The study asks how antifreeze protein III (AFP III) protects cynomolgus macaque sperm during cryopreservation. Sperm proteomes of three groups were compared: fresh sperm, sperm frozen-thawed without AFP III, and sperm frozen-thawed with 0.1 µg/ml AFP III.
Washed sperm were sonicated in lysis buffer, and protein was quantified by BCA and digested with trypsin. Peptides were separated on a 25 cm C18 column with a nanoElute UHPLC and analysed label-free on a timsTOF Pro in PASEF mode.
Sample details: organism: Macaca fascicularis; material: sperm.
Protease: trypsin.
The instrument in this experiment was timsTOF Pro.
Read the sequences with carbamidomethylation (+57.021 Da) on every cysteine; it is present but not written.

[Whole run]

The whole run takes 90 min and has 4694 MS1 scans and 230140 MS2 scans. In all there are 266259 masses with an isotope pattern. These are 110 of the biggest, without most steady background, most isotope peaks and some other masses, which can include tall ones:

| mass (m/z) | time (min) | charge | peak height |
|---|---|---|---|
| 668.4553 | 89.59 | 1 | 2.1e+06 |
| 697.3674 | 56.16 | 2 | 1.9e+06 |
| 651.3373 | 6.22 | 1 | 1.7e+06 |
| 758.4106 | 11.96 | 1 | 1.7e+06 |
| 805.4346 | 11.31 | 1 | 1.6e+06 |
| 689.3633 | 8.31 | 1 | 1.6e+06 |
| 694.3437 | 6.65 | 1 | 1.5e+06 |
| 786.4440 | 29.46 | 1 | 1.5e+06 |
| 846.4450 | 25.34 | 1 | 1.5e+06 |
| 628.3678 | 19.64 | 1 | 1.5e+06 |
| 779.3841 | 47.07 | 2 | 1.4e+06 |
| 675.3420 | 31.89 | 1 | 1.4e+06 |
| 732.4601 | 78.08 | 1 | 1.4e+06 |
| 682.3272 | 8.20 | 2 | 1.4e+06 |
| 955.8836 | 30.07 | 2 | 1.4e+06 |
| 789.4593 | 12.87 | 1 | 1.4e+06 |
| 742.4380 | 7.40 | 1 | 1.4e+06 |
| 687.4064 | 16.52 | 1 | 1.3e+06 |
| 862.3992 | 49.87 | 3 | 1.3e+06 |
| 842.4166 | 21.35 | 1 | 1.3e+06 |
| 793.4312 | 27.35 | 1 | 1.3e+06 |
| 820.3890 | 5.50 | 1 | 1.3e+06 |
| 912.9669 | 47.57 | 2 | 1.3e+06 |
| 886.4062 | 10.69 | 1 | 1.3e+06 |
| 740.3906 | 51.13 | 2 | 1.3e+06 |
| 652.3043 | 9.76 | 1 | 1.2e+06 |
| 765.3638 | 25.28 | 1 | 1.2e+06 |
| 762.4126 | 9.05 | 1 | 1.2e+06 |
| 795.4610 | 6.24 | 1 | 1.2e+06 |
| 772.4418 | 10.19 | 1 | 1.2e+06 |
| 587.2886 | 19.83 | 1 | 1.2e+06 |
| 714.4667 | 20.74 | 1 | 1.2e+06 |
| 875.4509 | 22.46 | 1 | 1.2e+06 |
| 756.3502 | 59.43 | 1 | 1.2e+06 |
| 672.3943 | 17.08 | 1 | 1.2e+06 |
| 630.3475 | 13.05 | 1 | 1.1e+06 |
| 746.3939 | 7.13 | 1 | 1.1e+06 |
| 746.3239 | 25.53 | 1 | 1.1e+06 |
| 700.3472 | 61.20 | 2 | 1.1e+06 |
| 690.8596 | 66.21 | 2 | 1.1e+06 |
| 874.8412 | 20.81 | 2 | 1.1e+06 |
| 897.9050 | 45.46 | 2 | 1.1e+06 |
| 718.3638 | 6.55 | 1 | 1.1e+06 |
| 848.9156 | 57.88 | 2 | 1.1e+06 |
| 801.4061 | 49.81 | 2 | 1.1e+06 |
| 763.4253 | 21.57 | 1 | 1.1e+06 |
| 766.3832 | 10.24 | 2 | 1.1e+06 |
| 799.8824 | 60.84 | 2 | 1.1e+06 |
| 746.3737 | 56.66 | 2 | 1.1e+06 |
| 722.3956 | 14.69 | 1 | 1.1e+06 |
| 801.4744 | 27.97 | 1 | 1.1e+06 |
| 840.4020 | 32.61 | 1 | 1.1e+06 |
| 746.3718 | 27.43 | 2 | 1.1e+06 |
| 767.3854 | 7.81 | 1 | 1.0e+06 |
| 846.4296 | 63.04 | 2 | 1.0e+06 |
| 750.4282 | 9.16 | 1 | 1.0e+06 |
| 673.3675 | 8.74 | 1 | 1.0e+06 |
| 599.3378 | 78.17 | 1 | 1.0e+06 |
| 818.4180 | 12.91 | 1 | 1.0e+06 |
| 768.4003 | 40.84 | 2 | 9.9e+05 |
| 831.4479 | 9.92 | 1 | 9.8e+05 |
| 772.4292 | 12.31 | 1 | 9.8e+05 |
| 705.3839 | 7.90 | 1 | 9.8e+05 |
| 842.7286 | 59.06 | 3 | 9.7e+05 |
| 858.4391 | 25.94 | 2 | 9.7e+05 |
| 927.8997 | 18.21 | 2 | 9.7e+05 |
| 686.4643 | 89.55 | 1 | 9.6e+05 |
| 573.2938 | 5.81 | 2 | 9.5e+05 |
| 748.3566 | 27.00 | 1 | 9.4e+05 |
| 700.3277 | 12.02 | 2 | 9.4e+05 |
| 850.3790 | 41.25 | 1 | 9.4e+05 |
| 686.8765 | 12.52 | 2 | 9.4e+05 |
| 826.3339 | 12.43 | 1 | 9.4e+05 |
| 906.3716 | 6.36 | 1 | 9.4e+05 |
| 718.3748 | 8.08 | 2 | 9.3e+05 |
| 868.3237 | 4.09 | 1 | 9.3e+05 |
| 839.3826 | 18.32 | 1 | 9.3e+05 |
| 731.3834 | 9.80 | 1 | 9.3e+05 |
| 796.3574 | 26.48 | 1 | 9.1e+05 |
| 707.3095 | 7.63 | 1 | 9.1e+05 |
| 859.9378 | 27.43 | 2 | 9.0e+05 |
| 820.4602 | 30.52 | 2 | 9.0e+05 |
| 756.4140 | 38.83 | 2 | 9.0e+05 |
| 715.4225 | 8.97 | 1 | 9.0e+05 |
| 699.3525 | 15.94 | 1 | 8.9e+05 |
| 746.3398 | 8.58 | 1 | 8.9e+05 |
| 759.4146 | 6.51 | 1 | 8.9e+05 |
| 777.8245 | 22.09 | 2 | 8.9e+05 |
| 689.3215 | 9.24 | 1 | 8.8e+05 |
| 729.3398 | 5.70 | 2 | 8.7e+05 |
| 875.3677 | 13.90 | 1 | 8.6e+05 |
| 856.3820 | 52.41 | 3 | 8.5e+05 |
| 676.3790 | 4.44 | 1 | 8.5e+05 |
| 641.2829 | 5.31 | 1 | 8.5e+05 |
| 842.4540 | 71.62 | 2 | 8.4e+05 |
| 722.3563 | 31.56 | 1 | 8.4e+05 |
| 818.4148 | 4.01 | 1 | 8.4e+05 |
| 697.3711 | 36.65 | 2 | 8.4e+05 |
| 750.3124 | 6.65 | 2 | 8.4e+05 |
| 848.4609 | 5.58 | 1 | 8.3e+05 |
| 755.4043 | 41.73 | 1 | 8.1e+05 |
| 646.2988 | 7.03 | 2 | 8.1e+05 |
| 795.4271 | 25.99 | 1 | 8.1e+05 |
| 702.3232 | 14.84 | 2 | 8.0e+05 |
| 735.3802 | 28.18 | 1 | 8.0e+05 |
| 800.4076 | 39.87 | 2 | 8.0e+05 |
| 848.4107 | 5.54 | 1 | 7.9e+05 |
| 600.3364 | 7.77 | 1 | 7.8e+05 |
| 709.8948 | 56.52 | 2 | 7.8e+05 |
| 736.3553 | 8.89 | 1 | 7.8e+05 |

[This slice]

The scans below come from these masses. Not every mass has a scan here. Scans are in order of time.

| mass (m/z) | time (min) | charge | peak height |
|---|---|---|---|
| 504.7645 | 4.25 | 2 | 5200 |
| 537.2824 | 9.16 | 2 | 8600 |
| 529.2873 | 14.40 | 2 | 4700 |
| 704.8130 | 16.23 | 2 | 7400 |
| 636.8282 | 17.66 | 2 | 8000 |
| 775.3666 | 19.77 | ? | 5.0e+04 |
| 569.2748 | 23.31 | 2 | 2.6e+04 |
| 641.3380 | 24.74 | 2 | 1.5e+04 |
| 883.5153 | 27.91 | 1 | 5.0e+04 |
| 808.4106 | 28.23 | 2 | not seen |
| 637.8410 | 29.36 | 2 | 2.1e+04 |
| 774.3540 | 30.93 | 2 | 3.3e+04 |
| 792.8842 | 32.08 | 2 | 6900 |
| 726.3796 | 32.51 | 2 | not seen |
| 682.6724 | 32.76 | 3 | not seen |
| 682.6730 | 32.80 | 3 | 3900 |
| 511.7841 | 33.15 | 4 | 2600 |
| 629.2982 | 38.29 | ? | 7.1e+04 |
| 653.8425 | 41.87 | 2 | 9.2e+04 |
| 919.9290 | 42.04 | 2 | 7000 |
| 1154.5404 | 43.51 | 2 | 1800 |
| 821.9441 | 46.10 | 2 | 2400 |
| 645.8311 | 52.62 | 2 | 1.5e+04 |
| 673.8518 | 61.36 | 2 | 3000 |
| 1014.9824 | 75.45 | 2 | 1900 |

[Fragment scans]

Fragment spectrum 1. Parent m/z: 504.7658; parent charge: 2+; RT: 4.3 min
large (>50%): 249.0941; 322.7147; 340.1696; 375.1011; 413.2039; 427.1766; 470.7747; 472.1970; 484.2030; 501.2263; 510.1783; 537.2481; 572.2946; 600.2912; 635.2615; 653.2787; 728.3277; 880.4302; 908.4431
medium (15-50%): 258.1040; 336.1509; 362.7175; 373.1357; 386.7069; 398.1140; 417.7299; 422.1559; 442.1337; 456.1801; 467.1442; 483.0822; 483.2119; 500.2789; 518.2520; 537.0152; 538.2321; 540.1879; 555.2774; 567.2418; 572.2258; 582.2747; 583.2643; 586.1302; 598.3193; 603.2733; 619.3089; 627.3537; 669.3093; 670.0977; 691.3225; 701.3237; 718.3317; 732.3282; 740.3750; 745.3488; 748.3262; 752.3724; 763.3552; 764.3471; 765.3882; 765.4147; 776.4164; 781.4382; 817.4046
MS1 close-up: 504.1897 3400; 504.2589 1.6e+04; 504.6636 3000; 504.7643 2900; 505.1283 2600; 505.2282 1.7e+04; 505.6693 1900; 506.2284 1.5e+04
Rank 1: KDQEVYVK [fair]
Peak annotations: 483.21 b4-H2O | 484.20 b4-NH3 | 501.23 b4 | 572.29 a5 | 582.27 b5-H2O | 583.26 b5-NH3 | 600.29 b5 | 745.35 b6-H2O | 763.36 b6 | 765.41 y6 | 880.43 y7

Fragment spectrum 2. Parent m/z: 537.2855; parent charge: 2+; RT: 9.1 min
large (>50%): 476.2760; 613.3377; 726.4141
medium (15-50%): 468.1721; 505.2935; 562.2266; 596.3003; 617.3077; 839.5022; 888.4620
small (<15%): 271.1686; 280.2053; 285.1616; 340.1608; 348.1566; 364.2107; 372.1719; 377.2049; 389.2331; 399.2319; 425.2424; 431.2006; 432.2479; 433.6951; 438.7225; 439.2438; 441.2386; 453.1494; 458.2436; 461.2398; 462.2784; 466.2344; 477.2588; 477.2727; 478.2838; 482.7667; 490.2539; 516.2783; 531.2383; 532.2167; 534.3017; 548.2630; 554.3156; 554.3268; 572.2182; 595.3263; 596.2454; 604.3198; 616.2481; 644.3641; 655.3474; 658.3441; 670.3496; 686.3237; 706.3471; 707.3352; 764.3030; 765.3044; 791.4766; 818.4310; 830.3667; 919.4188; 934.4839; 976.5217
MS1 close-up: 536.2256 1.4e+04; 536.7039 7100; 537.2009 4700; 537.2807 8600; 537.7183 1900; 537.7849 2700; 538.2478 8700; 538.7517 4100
Rank 1: SM[Oxidation]ILHSITR [firm]
Peak annotations: 348.16 b3 | 461.24 b4 | 476.28 y4 | 534.30 b5-CH4SO | 595.33 y5-H2O | 613.34 y5 | 726.41 y6 | 839.50 y7

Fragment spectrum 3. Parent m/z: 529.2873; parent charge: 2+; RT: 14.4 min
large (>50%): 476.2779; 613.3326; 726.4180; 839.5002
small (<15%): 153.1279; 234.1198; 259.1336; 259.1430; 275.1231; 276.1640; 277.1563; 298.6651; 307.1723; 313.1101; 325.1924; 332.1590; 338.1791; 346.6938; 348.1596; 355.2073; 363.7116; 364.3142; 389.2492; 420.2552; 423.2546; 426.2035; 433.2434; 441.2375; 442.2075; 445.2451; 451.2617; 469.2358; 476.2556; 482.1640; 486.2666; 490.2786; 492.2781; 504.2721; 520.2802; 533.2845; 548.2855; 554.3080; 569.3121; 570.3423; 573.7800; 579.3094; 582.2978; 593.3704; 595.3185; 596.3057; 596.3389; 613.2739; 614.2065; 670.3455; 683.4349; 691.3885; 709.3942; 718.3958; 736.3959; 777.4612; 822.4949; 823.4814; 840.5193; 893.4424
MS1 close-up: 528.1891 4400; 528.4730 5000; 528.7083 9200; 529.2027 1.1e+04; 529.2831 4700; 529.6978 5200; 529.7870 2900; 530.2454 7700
Relative to scan 2, this peptide measures about 16.00 Da lighter. Shared peaks include scan 2's y4, y5, y6 and y7. Moved by the same mass: scan 2's b3 to 332.16, b4 to 445.25.
Rank 1: SMILHSITR [firm]
Peak annotations: 259.14 y2-NH3 | 276.16 y2 | 298.67 y5-NH3(2+) | 307.17 y5(2+) | 332.16 b3 | 338.18 internal-LHS | 355.21 y6-NH3(2+) | 363.71 y6(2+) | 389.25 y3 | 420.26 y7(2+) | 445.25 b4 | 451.26 internal-ILHS | 476.28 y4 | 520.28 p-H2O(2+) | 554.31 a5 | 582.30 b5 | 595.32 y5-H2O | 596.31 y5-NH3 | 613.33 y5 | 709.39 y6-NH3 | 726.42 y6 | 839.50 y7

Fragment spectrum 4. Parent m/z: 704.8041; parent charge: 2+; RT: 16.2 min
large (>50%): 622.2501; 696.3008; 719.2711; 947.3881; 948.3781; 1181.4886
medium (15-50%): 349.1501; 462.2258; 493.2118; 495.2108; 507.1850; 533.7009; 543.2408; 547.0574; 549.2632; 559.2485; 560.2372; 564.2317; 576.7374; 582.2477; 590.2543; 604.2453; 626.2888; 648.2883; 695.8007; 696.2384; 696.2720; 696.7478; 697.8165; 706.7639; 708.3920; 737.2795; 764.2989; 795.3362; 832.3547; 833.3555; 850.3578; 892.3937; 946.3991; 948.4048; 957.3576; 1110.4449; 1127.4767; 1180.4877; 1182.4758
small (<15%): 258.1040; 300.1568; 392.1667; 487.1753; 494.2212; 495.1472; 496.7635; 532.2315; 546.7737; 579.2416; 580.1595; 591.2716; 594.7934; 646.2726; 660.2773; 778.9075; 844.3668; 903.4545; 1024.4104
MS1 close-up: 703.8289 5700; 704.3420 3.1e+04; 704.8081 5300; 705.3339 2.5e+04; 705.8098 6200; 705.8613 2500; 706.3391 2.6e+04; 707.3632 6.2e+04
Rank 1: no reliable match

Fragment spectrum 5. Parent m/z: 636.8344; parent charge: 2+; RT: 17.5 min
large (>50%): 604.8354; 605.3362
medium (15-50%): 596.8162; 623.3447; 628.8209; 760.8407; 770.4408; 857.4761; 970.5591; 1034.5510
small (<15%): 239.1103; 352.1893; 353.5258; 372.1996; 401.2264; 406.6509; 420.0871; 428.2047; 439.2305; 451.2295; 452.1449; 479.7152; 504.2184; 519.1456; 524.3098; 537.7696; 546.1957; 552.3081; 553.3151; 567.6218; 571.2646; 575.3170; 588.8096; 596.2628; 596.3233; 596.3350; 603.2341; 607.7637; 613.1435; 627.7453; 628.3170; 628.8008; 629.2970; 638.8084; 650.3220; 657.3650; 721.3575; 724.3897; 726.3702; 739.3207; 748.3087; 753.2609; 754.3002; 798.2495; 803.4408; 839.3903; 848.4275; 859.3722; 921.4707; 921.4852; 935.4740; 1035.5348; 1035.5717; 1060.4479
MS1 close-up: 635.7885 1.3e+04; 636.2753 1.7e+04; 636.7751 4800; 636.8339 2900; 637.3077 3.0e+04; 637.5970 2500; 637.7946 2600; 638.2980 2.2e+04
Rank 1: not identified

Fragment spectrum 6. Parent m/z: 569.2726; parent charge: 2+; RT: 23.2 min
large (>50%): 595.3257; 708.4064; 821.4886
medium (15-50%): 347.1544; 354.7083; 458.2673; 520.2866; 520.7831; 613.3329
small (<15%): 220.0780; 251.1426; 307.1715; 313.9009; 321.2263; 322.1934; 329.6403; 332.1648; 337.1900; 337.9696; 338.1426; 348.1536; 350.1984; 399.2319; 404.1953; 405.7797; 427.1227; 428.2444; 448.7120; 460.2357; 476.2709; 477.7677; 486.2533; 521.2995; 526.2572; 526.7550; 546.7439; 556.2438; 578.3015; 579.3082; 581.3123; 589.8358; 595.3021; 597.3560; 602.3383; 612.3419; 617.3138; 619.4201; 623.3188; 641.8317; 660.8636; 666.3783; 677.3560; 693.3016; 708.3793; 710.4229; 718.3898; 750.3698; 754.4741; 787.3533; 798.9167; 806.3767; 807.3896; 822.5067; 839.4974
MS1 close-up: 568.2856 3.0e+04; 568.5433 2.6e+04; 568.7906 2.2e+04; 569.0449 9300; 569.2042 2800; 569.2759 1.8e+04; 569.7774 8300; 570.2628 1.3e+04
Compared with scan 3, this peptide measures about 79.97 Da heavier. Recurring here: that scan's b3. Moved by the same mass, divided by the ion's charge: scan 3's y4 to 556.24, y5 to 693.30, y5(2+) to 347.15, y6 to 806.38, y7(2+) to 460.24.
Rank 1: SMILHS[Phospho]ITR [fair]; or SMILHSIT[Phospho]R [speculative]
Peak annotations (first sequence): 332.16 b3 | 347.15 y5(2+) | 354.71 y6-H3PO4(2+) | 458.27 y4-H3PO4 | 460.24 y7(2+) | 520.29 p-H3PO4(2+) | 520.78 p-H3PO4(2+) 13C | 556.24 y4 | 595.33 y5-H3PO4 | 693.30 y5 | 708.41 y6-H3PO4 | 806.38 y6 | 821.49 y7-H3PO4

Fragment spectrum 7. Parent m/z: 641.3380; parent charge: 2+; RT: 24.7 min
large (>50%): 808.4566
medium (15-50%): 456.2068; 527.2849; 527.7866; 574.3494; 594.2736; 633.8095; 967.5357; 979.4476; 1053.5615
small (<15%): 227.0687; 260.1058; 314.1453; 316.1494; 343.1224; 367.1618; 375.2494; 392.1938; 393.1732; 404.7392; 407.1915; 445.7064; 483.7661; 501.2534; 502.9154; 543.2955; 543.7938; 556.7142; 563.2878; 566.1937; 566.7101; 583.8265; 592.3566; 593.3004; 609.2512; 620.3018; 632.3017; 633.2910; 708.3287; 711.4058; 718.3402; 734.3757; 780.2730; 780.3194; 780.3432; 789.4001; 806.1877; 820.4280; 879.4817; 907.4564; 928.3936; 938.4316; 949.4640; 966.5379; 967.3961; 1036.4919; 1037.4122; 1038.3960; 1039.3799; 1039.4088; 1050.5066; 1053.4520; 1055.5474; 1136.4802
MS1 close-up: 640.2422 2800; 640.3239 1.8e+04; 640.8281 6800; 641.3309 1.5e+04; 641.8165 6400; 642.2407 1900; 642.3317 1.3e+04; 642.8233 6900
Rank 1: DLSSAPHLQSVK [firm]
Peak annotations: 316.15 b3 | 404.74 y7(2+) | 456.21 b5-H2O | 483.77 y9(2+) | 527.28 y10(2+) | 527.79 y10(2+) 13C | 563.29 internal-PHLQS | 574.35 y5 | 583.83 y11(2+) | 708.33 b7 | 711.41 y6 | 808.46 y7 | 879.48 y8 | 949.46 b9 | 966.54 y9 | 1036.49 b10 | 1053.56 y10

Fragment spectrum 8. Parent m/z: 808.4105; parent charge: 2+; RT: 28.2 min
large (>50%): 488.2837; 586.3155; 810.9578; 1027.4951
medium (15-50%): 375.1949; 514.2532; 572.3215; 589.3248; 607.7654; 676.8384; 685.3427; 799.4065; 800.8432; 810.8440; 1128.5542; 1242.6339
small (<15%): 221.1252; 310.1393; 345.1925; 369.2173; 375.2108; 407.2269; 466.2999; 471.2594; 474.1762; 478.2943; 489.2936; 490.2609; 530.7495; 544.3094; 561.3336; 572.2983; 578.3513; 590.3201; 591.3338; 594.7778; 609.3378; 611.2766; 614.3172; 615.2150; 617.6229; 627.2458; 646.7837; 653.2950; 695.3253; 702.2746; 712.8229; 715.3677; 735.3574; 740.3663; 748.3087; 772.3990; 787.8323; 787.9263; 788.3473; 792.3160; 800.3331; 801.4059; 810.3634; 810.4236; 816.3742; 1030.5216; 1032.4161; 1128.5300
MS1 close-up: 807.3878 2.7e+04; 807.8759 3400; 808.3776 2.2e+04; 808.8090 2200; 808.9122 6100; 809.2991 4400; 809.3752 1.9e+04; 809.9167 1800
Rank 1: FVQLTPESQPQDVK [good]
Peak annotations: 375.19 b3 | 471.26 b4-NH3 | 488.28 b4 | 514.25 y9(2+) | 561.33 a5 | 572.30 b5-NH3 | 586.32 y5 | 589.32 b5 | 676.84 y12-NH3(2+) | 685.34 y12(2+) | 799.41 p-H2O(2+) | 801.41 y7 | 1027.50 y9 | 1030.52 b9 | 1128.55 y10

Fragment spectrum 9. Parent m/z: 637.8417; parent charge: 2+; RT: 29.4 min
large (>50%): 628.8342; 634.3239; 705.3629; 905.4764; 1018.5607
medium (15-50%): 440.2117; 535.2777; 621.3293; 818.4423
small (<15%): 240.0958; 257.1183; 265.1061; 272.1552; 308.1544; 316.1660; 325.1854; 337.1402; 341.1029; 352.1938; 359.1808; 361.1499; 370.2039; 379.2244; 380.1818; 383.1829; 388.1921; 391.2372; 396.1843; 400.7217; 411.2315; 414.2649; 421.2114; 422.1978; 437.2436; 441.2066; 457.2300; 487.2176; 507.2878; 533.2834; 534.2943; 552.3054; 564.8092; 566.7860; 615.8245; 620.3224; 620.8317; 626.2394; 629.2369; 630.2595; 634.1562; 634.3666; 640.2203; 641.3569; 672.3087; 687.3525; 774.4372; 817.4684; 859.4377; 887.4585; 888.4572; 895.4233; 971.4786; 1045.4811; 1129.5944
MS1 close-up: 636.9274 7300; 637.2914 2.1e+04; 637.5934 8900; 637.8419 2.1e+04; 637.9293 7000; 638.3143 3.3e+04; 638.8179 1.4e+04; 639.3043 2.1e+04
Rank 1: QQISLATQMVR [firm]
Peak annotations: 240.10 b2-NH3 | 257.12 b2 | 272.16 internal-SLA | 352.19 b3-H2O | 361.15 internal-TQM | 370.20 b3 | 388.19 y3-NH3 | 400.72 y7-H2O(2+) | 440.21 b4-NH3 | 457.23 b4 | 533.28 y4 | 552.31 b5-H2O | 564.81 y10-H2O(2+) | 628.83 p-H2O(2+) | 634.32 y5 | 641.36 b6 | 687.35 y6-H2O | 705.36 y6 | 818.44 y7 | 887.46 y8-H2O | 888.46 y8-NH3 | 905.48 y8 | 1018.56 y9 | 1129.59 y10-NH3

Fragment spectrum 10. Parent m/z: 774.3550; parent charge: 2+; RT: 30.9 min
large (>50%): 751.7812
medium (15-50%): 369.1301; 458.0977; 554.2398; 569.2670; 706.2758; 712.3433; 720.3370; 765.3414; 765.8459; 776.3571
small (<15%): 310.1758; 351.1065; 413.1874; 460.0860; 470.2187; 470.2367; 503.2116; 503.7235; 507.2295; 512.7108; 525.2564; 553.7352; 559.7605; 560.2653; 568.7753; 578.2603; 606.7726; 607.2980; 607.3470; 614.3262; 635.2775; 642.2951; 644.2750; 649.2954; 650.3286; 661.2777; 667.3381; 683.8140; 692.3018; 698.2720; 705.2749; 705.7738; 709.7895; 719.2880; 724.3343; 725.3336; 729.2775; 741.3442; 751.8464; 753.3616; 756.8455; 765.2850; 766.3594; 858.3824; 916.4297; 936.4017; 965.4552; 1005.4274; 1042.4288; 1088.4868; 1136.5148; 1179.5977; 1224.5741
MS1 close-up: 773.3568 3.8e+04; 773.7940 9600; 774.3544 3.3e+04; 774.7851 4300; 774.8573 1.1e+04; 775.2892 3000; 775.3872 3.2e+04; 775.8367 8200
Rank 1: CAHPASMSVTPVYK [speculative]
Peak annotations: 310.18 y2 | 369.13 b3 | 512.71 b10-H2O(2+) | 607.35 y5 | 650.33 y12-NH3(2+) | 692.30 b13-H2O(2+) | 765.85 p-NH3(2+) | 1042.43 b10 | 1179.60 y11

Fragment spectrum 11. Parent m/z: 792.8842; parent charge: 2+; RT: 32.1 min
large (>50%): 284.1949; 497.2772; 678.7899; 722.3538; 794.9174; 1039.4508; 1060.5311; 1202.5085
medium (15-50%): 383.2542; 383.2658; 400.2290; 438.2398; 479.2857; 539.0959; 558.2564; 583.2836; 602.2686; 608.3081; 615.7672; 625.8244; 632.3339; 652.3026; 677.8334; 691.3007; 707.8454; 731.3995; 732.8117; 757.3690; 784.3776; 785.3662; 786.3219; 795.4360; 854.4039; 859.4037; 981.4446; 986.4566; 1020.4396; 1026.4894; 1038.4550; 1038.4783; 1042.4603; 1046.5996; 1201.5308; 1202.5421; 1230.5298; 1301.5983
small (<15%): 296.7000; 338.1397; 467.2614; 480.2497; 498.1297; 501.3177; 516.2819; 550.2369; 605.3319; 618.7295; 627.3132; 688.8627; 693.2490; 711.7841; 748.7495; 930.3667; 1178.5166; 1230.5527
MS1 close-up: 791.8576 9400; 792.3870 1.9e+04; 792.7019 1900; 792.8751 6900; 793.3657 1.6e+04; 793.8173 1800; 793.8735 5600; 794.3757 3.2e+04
Rank 1: VALVYGQMN[Ammonia-loss]EPPGAR [tentative]; or VALVYGQ[Ammonia-loss]MNEPPGAR [speculative]
Peak annotations (first sequence): 284.19 b3 | 383.27 b4 | 400.23 y4 | 480.25 y5-NH3 | 497.28 y5 | 608.31 y6-H2O | 707.85 y13(2+) | 731.40 b7 | 784.38 p-NH3(2+) | 1039.45 y10 | 1202.54 y11 | 1301.60 y12

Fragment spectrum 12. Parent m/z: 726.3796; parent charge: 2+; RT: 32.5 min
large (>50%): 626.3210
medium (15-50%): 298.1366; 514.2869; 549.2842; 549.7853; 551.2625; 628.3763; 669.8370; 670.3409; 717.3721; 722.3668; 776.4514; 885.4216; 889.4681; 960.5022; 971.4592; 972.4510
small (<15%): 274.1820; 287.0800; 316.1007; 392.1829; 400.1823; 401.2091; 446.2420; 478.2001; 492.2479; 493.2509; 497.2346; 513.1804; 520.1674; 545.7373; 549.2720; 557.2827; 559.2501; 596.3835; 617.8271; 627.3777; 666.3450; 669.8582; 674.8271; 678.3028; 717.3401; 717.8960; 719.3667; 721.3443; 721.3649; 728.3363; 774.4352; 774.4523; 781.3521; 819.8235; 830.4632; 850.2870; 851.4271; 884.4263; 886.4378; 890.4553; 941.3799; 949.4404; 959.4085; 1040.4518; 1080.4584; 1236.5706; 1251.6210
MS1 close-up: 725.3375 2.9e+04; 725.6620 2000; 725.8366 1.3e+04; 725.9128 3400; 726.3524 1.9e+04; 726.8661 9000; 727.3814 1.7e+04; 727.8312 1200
Rank 1: LSPGHADFILPER [firm]
Peak annotations: 401.21 y3 | 478.20 internal-PGHAD | 492.25 b5 | 514.29 y4 | 549.28 y9(2+) | 549.79 y9(2+) 13C | 626.32 y11(2+) | 627.38 y5 | 669.84 y12(2+) | 670.34 y12(2+) 13C | 717.37 p-H2O(2+) | 774.45 y6 | 889.47 y7 | 960.50 y8 | 1251.62 y11

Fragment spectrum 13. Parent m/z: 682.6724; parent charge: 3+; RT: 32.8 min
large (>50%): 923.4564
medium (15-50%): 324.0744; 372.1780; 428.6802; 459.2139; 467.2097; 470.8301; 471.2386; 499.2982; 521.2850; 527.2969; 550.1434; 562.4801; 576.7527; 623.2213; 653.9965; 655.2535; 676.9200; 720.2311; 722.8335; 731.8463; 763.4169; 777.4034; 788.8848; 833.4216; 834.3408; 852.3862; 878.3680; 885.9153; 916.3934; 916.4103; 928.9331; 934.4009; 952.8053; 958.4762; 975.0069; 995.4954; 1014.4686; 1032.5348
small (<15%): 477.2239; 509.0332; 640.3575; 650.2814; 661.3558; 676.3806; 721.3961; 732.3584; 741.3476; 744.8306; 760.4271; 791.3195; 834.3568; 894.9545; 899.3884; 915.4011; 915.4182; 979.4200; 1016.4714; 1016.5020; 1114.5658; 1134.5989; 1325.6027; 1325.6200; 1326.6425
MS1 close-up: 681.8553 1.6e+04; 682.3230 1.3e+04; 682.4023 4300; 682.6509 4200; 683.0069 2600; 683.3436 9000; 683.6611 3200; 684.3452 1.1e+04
Rank 1: SLGNVIHPDVVVN[Ammonia-loss]GGQDQSK [speculative]; or SLGNVIHPDVVVNGGQ[Ammonia-loss]DQSK [speculative]
Peak annotations (first sequence): 459.21 y4-H2O | 477.22 y4 | 721.40 b7 | 722.83 y14-H2O(2+) | 731.85 y14(2+) | 894.95 y17(2+) | 915.42 y9 | 923.46 y18(2+) | 1014.47 y10 | 1032.53 b10 | 1325.62 y13

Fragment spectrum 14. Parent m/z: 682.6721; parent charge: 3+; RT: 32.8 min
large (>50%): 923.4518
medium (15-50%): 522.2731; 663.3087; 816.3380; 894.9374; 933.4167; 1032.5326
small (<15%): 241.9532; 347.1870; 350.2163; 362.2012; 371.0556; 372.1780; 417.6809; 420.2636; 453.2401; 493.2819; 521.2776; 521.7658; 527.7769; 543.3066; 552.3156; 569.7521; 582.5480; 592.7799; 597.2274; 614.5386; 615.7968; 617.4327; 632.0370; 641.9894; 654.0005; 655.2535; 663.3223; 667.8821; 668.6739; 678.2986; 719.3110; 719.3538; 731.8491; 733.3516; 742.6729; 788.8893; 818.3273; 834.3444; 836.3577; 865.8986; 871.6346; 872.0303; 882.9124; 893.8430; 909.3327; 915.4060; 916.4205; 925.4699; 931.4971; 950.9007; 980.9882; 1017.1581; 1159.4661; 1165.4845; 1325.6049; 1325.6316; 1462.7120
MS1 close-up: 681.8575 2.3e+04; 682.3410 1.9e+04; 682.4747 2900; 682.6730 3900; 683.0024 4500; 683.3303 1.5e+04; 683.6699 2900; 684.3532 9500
Rank 1: SLGNVIHPDVVVN[Ammonia-loss]GGQDQSK [speculative]; or SLGNVIHPDVVVNGGQ[Ammonia-loss]DQSK [speculative]
Peak annotations (first sequence): 350.22 internal-VIH | 362.20 y3 | 372.18 b4 | 453.24 b5-H2O | 663.32 y13(2+) | 731.85 y14(2+) | 816.34 y8 | 894.94 y17(2+) | 915.41 y9 | 923.45 y18(2+) | 1032.53 b10 | 1325.63 y13 | 1462.71 y14

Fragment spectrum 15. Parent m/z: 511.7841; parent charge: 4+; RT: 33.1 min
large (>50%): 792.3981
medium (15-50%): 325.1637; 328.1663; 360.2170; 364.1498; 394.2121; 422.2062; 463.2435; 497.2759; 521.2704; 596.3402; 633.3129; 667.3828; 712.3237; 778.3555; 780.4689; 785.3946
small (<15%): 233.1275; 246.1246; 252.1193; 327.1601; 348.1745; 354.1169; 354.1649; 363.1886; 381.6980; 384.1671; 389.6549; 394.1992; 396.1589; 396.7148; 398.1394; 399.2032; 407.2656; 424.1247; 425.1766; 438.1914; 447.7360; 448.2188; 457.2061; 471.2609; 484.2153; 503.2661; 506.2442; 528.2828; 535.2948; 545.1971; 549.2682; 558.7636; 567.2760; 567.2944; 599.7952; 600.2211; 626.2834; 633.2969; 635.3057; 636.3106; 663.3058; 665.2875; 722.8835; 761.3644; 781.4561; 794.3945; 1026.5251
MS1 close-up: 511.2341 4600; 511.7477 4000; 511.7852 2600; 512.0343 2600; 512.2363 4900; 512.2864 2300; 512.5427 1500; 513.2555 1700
Rank 1: LPYPLHNSTQIIAVHNVK [good]
Peak annotations: 360.22 y3 | 471.26 b4 | 497.28 y4 | 503.27 b9-H2O(2+) | 567.29 b10-H2O(2+) | 596.34 y5 | 667.38 y6 | 780.47 y7

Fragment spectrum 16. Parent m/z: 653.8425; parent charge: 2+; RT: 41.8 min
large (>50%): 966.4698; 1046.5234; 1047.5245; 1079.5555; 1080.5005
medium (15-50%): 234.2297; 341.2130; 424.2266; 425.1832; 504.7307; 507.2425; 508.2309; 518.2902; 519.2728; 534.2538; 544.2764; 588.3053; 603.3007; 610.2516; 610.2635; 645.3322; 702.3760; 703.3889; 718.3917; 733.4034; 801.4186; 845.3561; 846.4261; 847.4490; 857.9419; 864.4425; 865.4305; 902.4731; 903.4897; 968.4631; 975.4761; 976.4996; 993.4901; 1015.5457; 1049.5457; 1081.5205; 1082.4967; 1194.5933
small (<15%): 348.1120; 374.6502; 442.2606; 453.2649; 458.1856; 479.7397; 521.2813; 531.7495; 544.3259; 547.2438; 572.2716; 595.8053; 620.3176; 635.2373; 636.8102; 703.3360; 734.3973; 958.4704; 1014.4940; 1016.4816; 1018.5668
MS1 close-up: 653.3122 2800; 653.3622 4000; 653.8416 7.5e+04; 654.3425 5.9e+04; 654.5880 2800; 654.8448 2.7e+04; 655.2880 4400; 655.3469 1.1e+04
Rank 1: NILTM[Oxidation]TVELEK [firm]
Peak annotations: 341.21 b3 | 442.26 b4 | 572.27 b5-NH3 | 588.31 y10-NH3(2+) | 645.33 p-NH3(2+) | 718.39 y6 | 865.43 y7 | 902.47 y8-CH4SO | 966.47 y8 | 1014.49 b9-NH3 | 1079.56 y9

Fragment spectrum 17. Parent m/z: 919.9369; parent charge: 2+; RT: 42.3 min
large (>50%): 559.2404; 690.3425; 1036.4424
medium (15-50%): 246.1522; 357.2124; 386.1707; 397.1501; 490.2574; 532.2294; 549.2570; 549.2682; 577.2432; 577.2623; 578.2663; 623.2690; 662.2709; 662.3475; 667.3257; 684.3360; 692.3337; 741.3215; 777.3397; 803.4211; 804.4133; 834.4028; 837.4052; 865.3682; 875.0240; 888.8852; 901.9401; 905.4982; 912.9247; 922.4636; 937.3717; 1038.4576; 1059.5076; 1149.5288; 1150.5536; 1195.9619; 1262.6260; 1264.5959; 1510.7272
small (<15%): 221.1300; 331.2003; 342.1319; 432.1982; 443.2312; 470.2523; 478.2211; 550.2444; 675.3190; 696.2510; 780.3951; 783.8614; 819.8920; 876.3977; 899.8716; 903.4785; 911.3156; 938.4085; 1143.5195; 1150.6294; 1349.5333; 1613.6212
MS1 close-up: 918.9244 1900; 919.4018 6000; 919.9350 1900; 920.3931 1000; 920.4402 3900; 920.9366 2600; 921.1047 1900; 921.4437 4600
Rank 1: AEQTFIIVCDNCQIK [good]
Peak annotations: 559.24 b5-H2O | 577.26 b5 | 662.35 a6 | 690.34 b6 | 777.34 y6 | 803.42 b7 | 819.89 y13(2+) | 937.37 y7 | 1036.44 y8 | 1149.53 y9 | 1262.63 y10 | 1510.73 y12

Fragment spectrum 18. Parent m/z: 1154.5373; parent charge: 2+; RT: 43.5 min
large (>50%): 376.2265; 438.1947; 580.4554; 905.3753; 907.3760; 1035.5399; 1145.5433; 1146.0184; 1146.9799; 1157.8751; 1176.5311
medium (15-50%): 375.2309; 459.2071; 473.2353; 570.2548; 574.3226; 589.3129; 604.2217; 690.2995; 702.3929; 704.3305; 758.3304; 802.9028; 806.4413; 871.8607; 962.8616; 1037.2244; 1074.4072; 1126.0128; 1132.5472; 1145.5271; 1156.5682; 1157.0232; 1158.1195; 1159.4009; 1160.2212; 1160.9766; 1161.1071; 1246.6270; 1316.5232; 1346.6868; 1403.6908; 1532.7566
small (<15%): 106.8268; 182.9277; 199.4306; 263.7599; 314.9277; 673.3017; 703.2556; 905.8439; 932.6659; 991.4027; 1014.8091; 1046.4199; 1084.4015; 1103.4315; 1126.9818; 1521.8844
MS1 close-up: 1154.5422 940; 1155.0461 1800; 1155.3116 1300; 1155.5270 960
Rank 1: GTSNLDTSEGTLDDVTGAGAASLR [good]
Peak annotations: 375.23 y3 | 473.24 b5 | 570.25 b6-H2O | 574.32 y6 | 702.39 y8 | 758.33 b8-H2O | 905.38 b9 | 1046.42 b11-NH3 | 1126.01 y23(2+) | 1132.55 y12 | 1145.54 p-H2O(2+) | 1146.02 p-NH3(2+) | 1176.53 b12 | 1346.69 y14 | 1403.69 y15 | 1532.76 y16

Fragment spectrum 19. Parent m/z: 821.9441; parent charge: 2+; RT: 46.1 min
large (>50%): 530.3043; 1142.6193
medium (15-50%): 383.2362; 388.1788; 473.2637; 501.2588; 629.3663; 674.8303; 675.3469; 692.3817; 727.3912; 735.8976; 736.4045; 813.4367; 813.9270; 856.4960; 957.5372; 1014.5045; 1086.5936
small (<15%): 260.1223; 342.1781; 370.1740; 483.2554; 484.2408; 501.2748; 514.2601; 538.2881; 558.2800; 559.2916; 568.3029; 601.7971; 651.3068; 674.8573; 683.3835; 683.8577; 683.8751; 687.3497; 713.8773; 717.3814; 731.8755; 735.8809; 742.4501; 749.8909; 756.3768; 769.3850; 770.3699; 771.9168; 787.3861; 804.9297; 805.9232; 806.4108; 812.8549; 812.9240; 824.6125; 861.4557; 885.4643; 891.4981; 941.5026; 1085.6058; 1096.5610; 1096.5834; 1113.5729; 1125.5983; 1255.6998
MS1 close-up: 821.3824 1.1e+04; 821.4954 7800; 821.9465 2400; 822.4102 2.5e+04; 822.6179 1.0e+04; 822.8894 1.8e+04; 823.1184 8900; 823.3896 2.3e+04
Rank 1: TASQLGQTNLVFVHK [firm]
Peak annotations: 260.12 b3 | 370.17 b4-H2O | 383.24 y3 | 388.18 b4 | 473.26 a5 | 483.26 b5-H2O | 484.24 b5-NH3 | 501.26 b5 | 530.30 y4 | 558.28 b6 | 629.37 y5 | 683.38 y12-H2O(2+) | 683.88 y12-NH3(2+) | 692.38 y12(2+) | 727.39 y13-NH3(2+) | 735.90 y13(2+) | 736.40 y13(2+) 13C | 742.45 y6 | 769.39 b8-H2O | 770.37 b8-NH3 | 787.39 b8 | 812.92 p-H2O(2+) | 813.44 p-NH3(2+) | 856.50 y7 | 957.54 y8 | 1014.50 b10 | 1085.61 y9 | 1096.56 b11-NH3 | 1113.57 b11 | 1125.60 y10-NH3 | 1142.62 y10 | 1255.70 y11

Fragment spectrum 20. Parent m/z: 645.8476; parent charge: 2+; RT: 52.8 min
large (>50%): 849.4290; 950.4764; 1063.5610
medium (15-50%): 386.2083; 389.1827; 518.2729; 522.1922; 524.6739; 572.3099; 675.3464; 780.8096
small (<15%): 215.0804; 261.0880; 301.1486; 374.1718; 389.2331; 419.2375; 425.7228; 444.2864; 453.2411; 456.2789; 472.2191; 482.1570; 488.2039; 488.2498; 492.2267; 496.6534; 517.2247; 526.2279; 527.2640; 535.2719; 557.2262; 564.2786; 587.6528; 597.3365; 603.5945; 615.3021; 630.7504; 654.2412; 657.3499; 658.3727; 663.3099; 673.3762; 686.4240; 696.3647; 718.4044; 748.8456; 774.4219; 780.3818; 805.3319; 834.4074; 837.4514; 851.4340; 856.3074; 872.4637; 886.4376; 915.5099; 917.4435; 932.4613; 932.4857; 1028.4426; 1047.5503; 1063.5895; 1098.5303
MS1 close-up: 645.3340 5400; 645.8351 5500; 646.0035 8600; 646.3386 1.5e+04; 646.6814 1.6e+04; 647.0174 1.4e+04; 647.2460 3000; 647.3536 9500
Compared with scan 16, the neutral mass is about 15.99 Da lighter. The peaks in common include scan 16's y6. Shifted by that mass: scan 16's y7 to 849.43, y8 to 950.48, y9 to 1063.56.
Rank 1: NILTMTVELEK [firm]
Peak annotations: 389.23 y3 | 518.27 y4 | 718.40 y6 | 849.43 y7 | 932.49 y8-H2O | 950.48 y8 | 1063.56 y9

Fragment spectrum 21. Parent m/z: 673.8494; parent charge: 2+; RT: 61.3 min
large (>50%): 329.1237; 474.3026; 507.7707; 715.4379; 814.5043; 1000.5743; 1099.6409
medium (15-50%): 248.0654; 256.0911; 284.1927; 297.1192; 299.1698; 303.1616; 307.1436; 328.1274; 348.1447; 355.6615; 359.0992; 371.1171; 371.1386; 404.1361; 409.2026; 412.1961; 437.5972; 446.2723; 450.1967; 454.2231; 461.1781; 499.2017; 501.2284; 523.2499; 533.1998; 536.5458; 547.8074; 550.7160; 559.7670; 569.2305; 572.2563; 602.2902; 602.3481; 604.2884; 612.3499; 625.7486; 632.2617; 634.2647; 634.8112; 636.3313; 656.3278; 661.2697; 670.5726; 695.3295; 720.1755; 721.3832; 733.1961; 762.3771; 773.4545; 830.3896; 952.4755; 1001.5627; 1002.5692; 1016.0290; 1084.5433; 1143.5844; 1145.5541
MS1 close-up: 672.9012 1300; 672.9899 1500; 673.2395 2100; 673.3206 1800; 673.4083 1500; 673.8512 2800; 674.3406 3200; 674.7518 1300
Rank 1: CSVGEVLQSVLR [fair]
Peak annotations: 248.07 b2 | 329.12 b3-H2O | 474.30 y4 | 533.20 b5 | 602.35 y5 | 632.26 b6 | 715.44 y6 | 814.50 y7 | 1000.57 y9 | 1099.64 y10

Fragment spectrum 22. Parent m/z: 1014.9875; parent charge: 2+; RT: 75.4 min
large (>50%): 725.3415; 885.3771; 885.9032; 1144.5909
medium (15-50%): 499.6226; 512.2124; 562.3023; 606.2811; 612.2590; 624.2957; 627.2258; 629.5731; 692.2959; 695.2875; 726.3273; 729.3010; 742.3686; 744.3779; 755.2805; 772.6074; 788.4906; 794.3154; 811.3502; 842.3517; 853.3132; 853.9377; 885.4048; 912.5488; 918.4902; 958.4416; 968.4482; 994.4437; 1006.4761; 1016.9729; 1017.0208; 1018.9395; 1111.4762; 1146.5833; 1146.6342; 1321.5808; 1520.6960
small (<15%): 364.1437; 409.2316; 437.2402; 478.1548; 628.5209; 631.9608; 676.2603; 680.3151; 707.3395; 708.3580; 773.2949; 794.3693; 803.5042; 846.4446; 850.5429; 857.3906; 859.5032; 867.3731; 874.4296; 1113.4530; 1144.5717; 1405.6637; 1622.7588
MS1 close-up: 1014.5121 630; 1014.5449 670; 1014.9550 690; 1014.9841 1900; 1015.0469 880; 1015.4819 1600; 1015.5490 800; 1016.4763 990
Rank 1: IFFTDTCPEPLFSELGR [good]
Peak annotations: 478.15 internal-TDTC | 606.28 b5-H2O | 624.30 b5 | 707.34 b6-H2O | 708.36 y6 | 725.34 b6 | 867.37 b7-H2O | 885.38 b7 | 918.49 y8 | 958.44 y16(2+) | 1006.48 p-NH3(2+) | 1111.48 b9 | 1144.59 y10 | 1321.58 b11 | 1405.66 y12 | 1520.70 y13

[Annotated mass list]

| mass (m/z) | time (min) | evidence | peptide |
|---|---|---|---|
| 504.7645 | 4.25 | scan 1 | KDQEVYVK (uncertain) |
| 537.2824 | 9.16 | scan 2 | SM[Oxidation]ILHSITR |
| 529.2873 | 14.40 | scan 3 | SMILHSITR |
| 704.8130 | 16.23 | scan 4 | unlabelled |
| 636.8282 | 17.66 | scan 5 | unlabelled |
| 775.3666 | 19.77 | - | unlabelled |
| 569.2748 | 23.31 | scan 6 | SMILHS[Phospho]ITR (site uncertain) |
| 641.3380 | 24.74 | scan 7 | DLSSAPHLQSVK |
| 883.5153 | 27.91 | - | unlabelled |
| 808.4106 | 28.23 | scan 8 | FVQLTPESQPQDVK |
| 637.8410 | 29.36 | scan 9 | QQISLATQMVR |
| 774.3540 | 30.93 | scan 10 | CAHPASMSVTPVYK (only a guess) |
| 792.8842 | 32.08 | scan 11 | VALVYGQMN[Ammonia-loss]EPPGAR (uncertain) |
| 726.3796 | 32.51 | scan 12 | LSPGHADFILPER |
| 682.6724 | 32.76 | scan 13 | SLGNVIHPDVVVN[Ammonia-loss]GGQDQSK (only a guess) |
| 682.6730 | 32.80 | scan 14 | SLGNVIHPDVVVN[Ammonia-loss]GGQDQSK (only a guess) |
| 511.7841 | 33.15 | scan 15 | LPYPLHNSTQIIAVHNVK |
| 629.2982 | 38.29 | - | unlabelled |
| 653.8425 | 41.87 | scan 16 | NILTM[Oxidation]TVELEK |
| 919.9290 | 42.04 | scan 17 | AEQTFIIVCDNCQIK |
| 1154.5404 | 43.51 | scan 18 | GTSNLDTSEGTLDDVTGAGAASLR |
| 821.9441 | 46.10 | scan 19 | TASQLGQTNLVFVHK |
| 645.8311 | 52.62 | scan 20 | NILTMTVELEK |
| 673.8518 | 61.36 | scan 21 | CSVGEVLQSVLR (uncertain) |
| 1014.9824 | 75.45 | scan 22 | IFFTDTCPEPLFSELGR |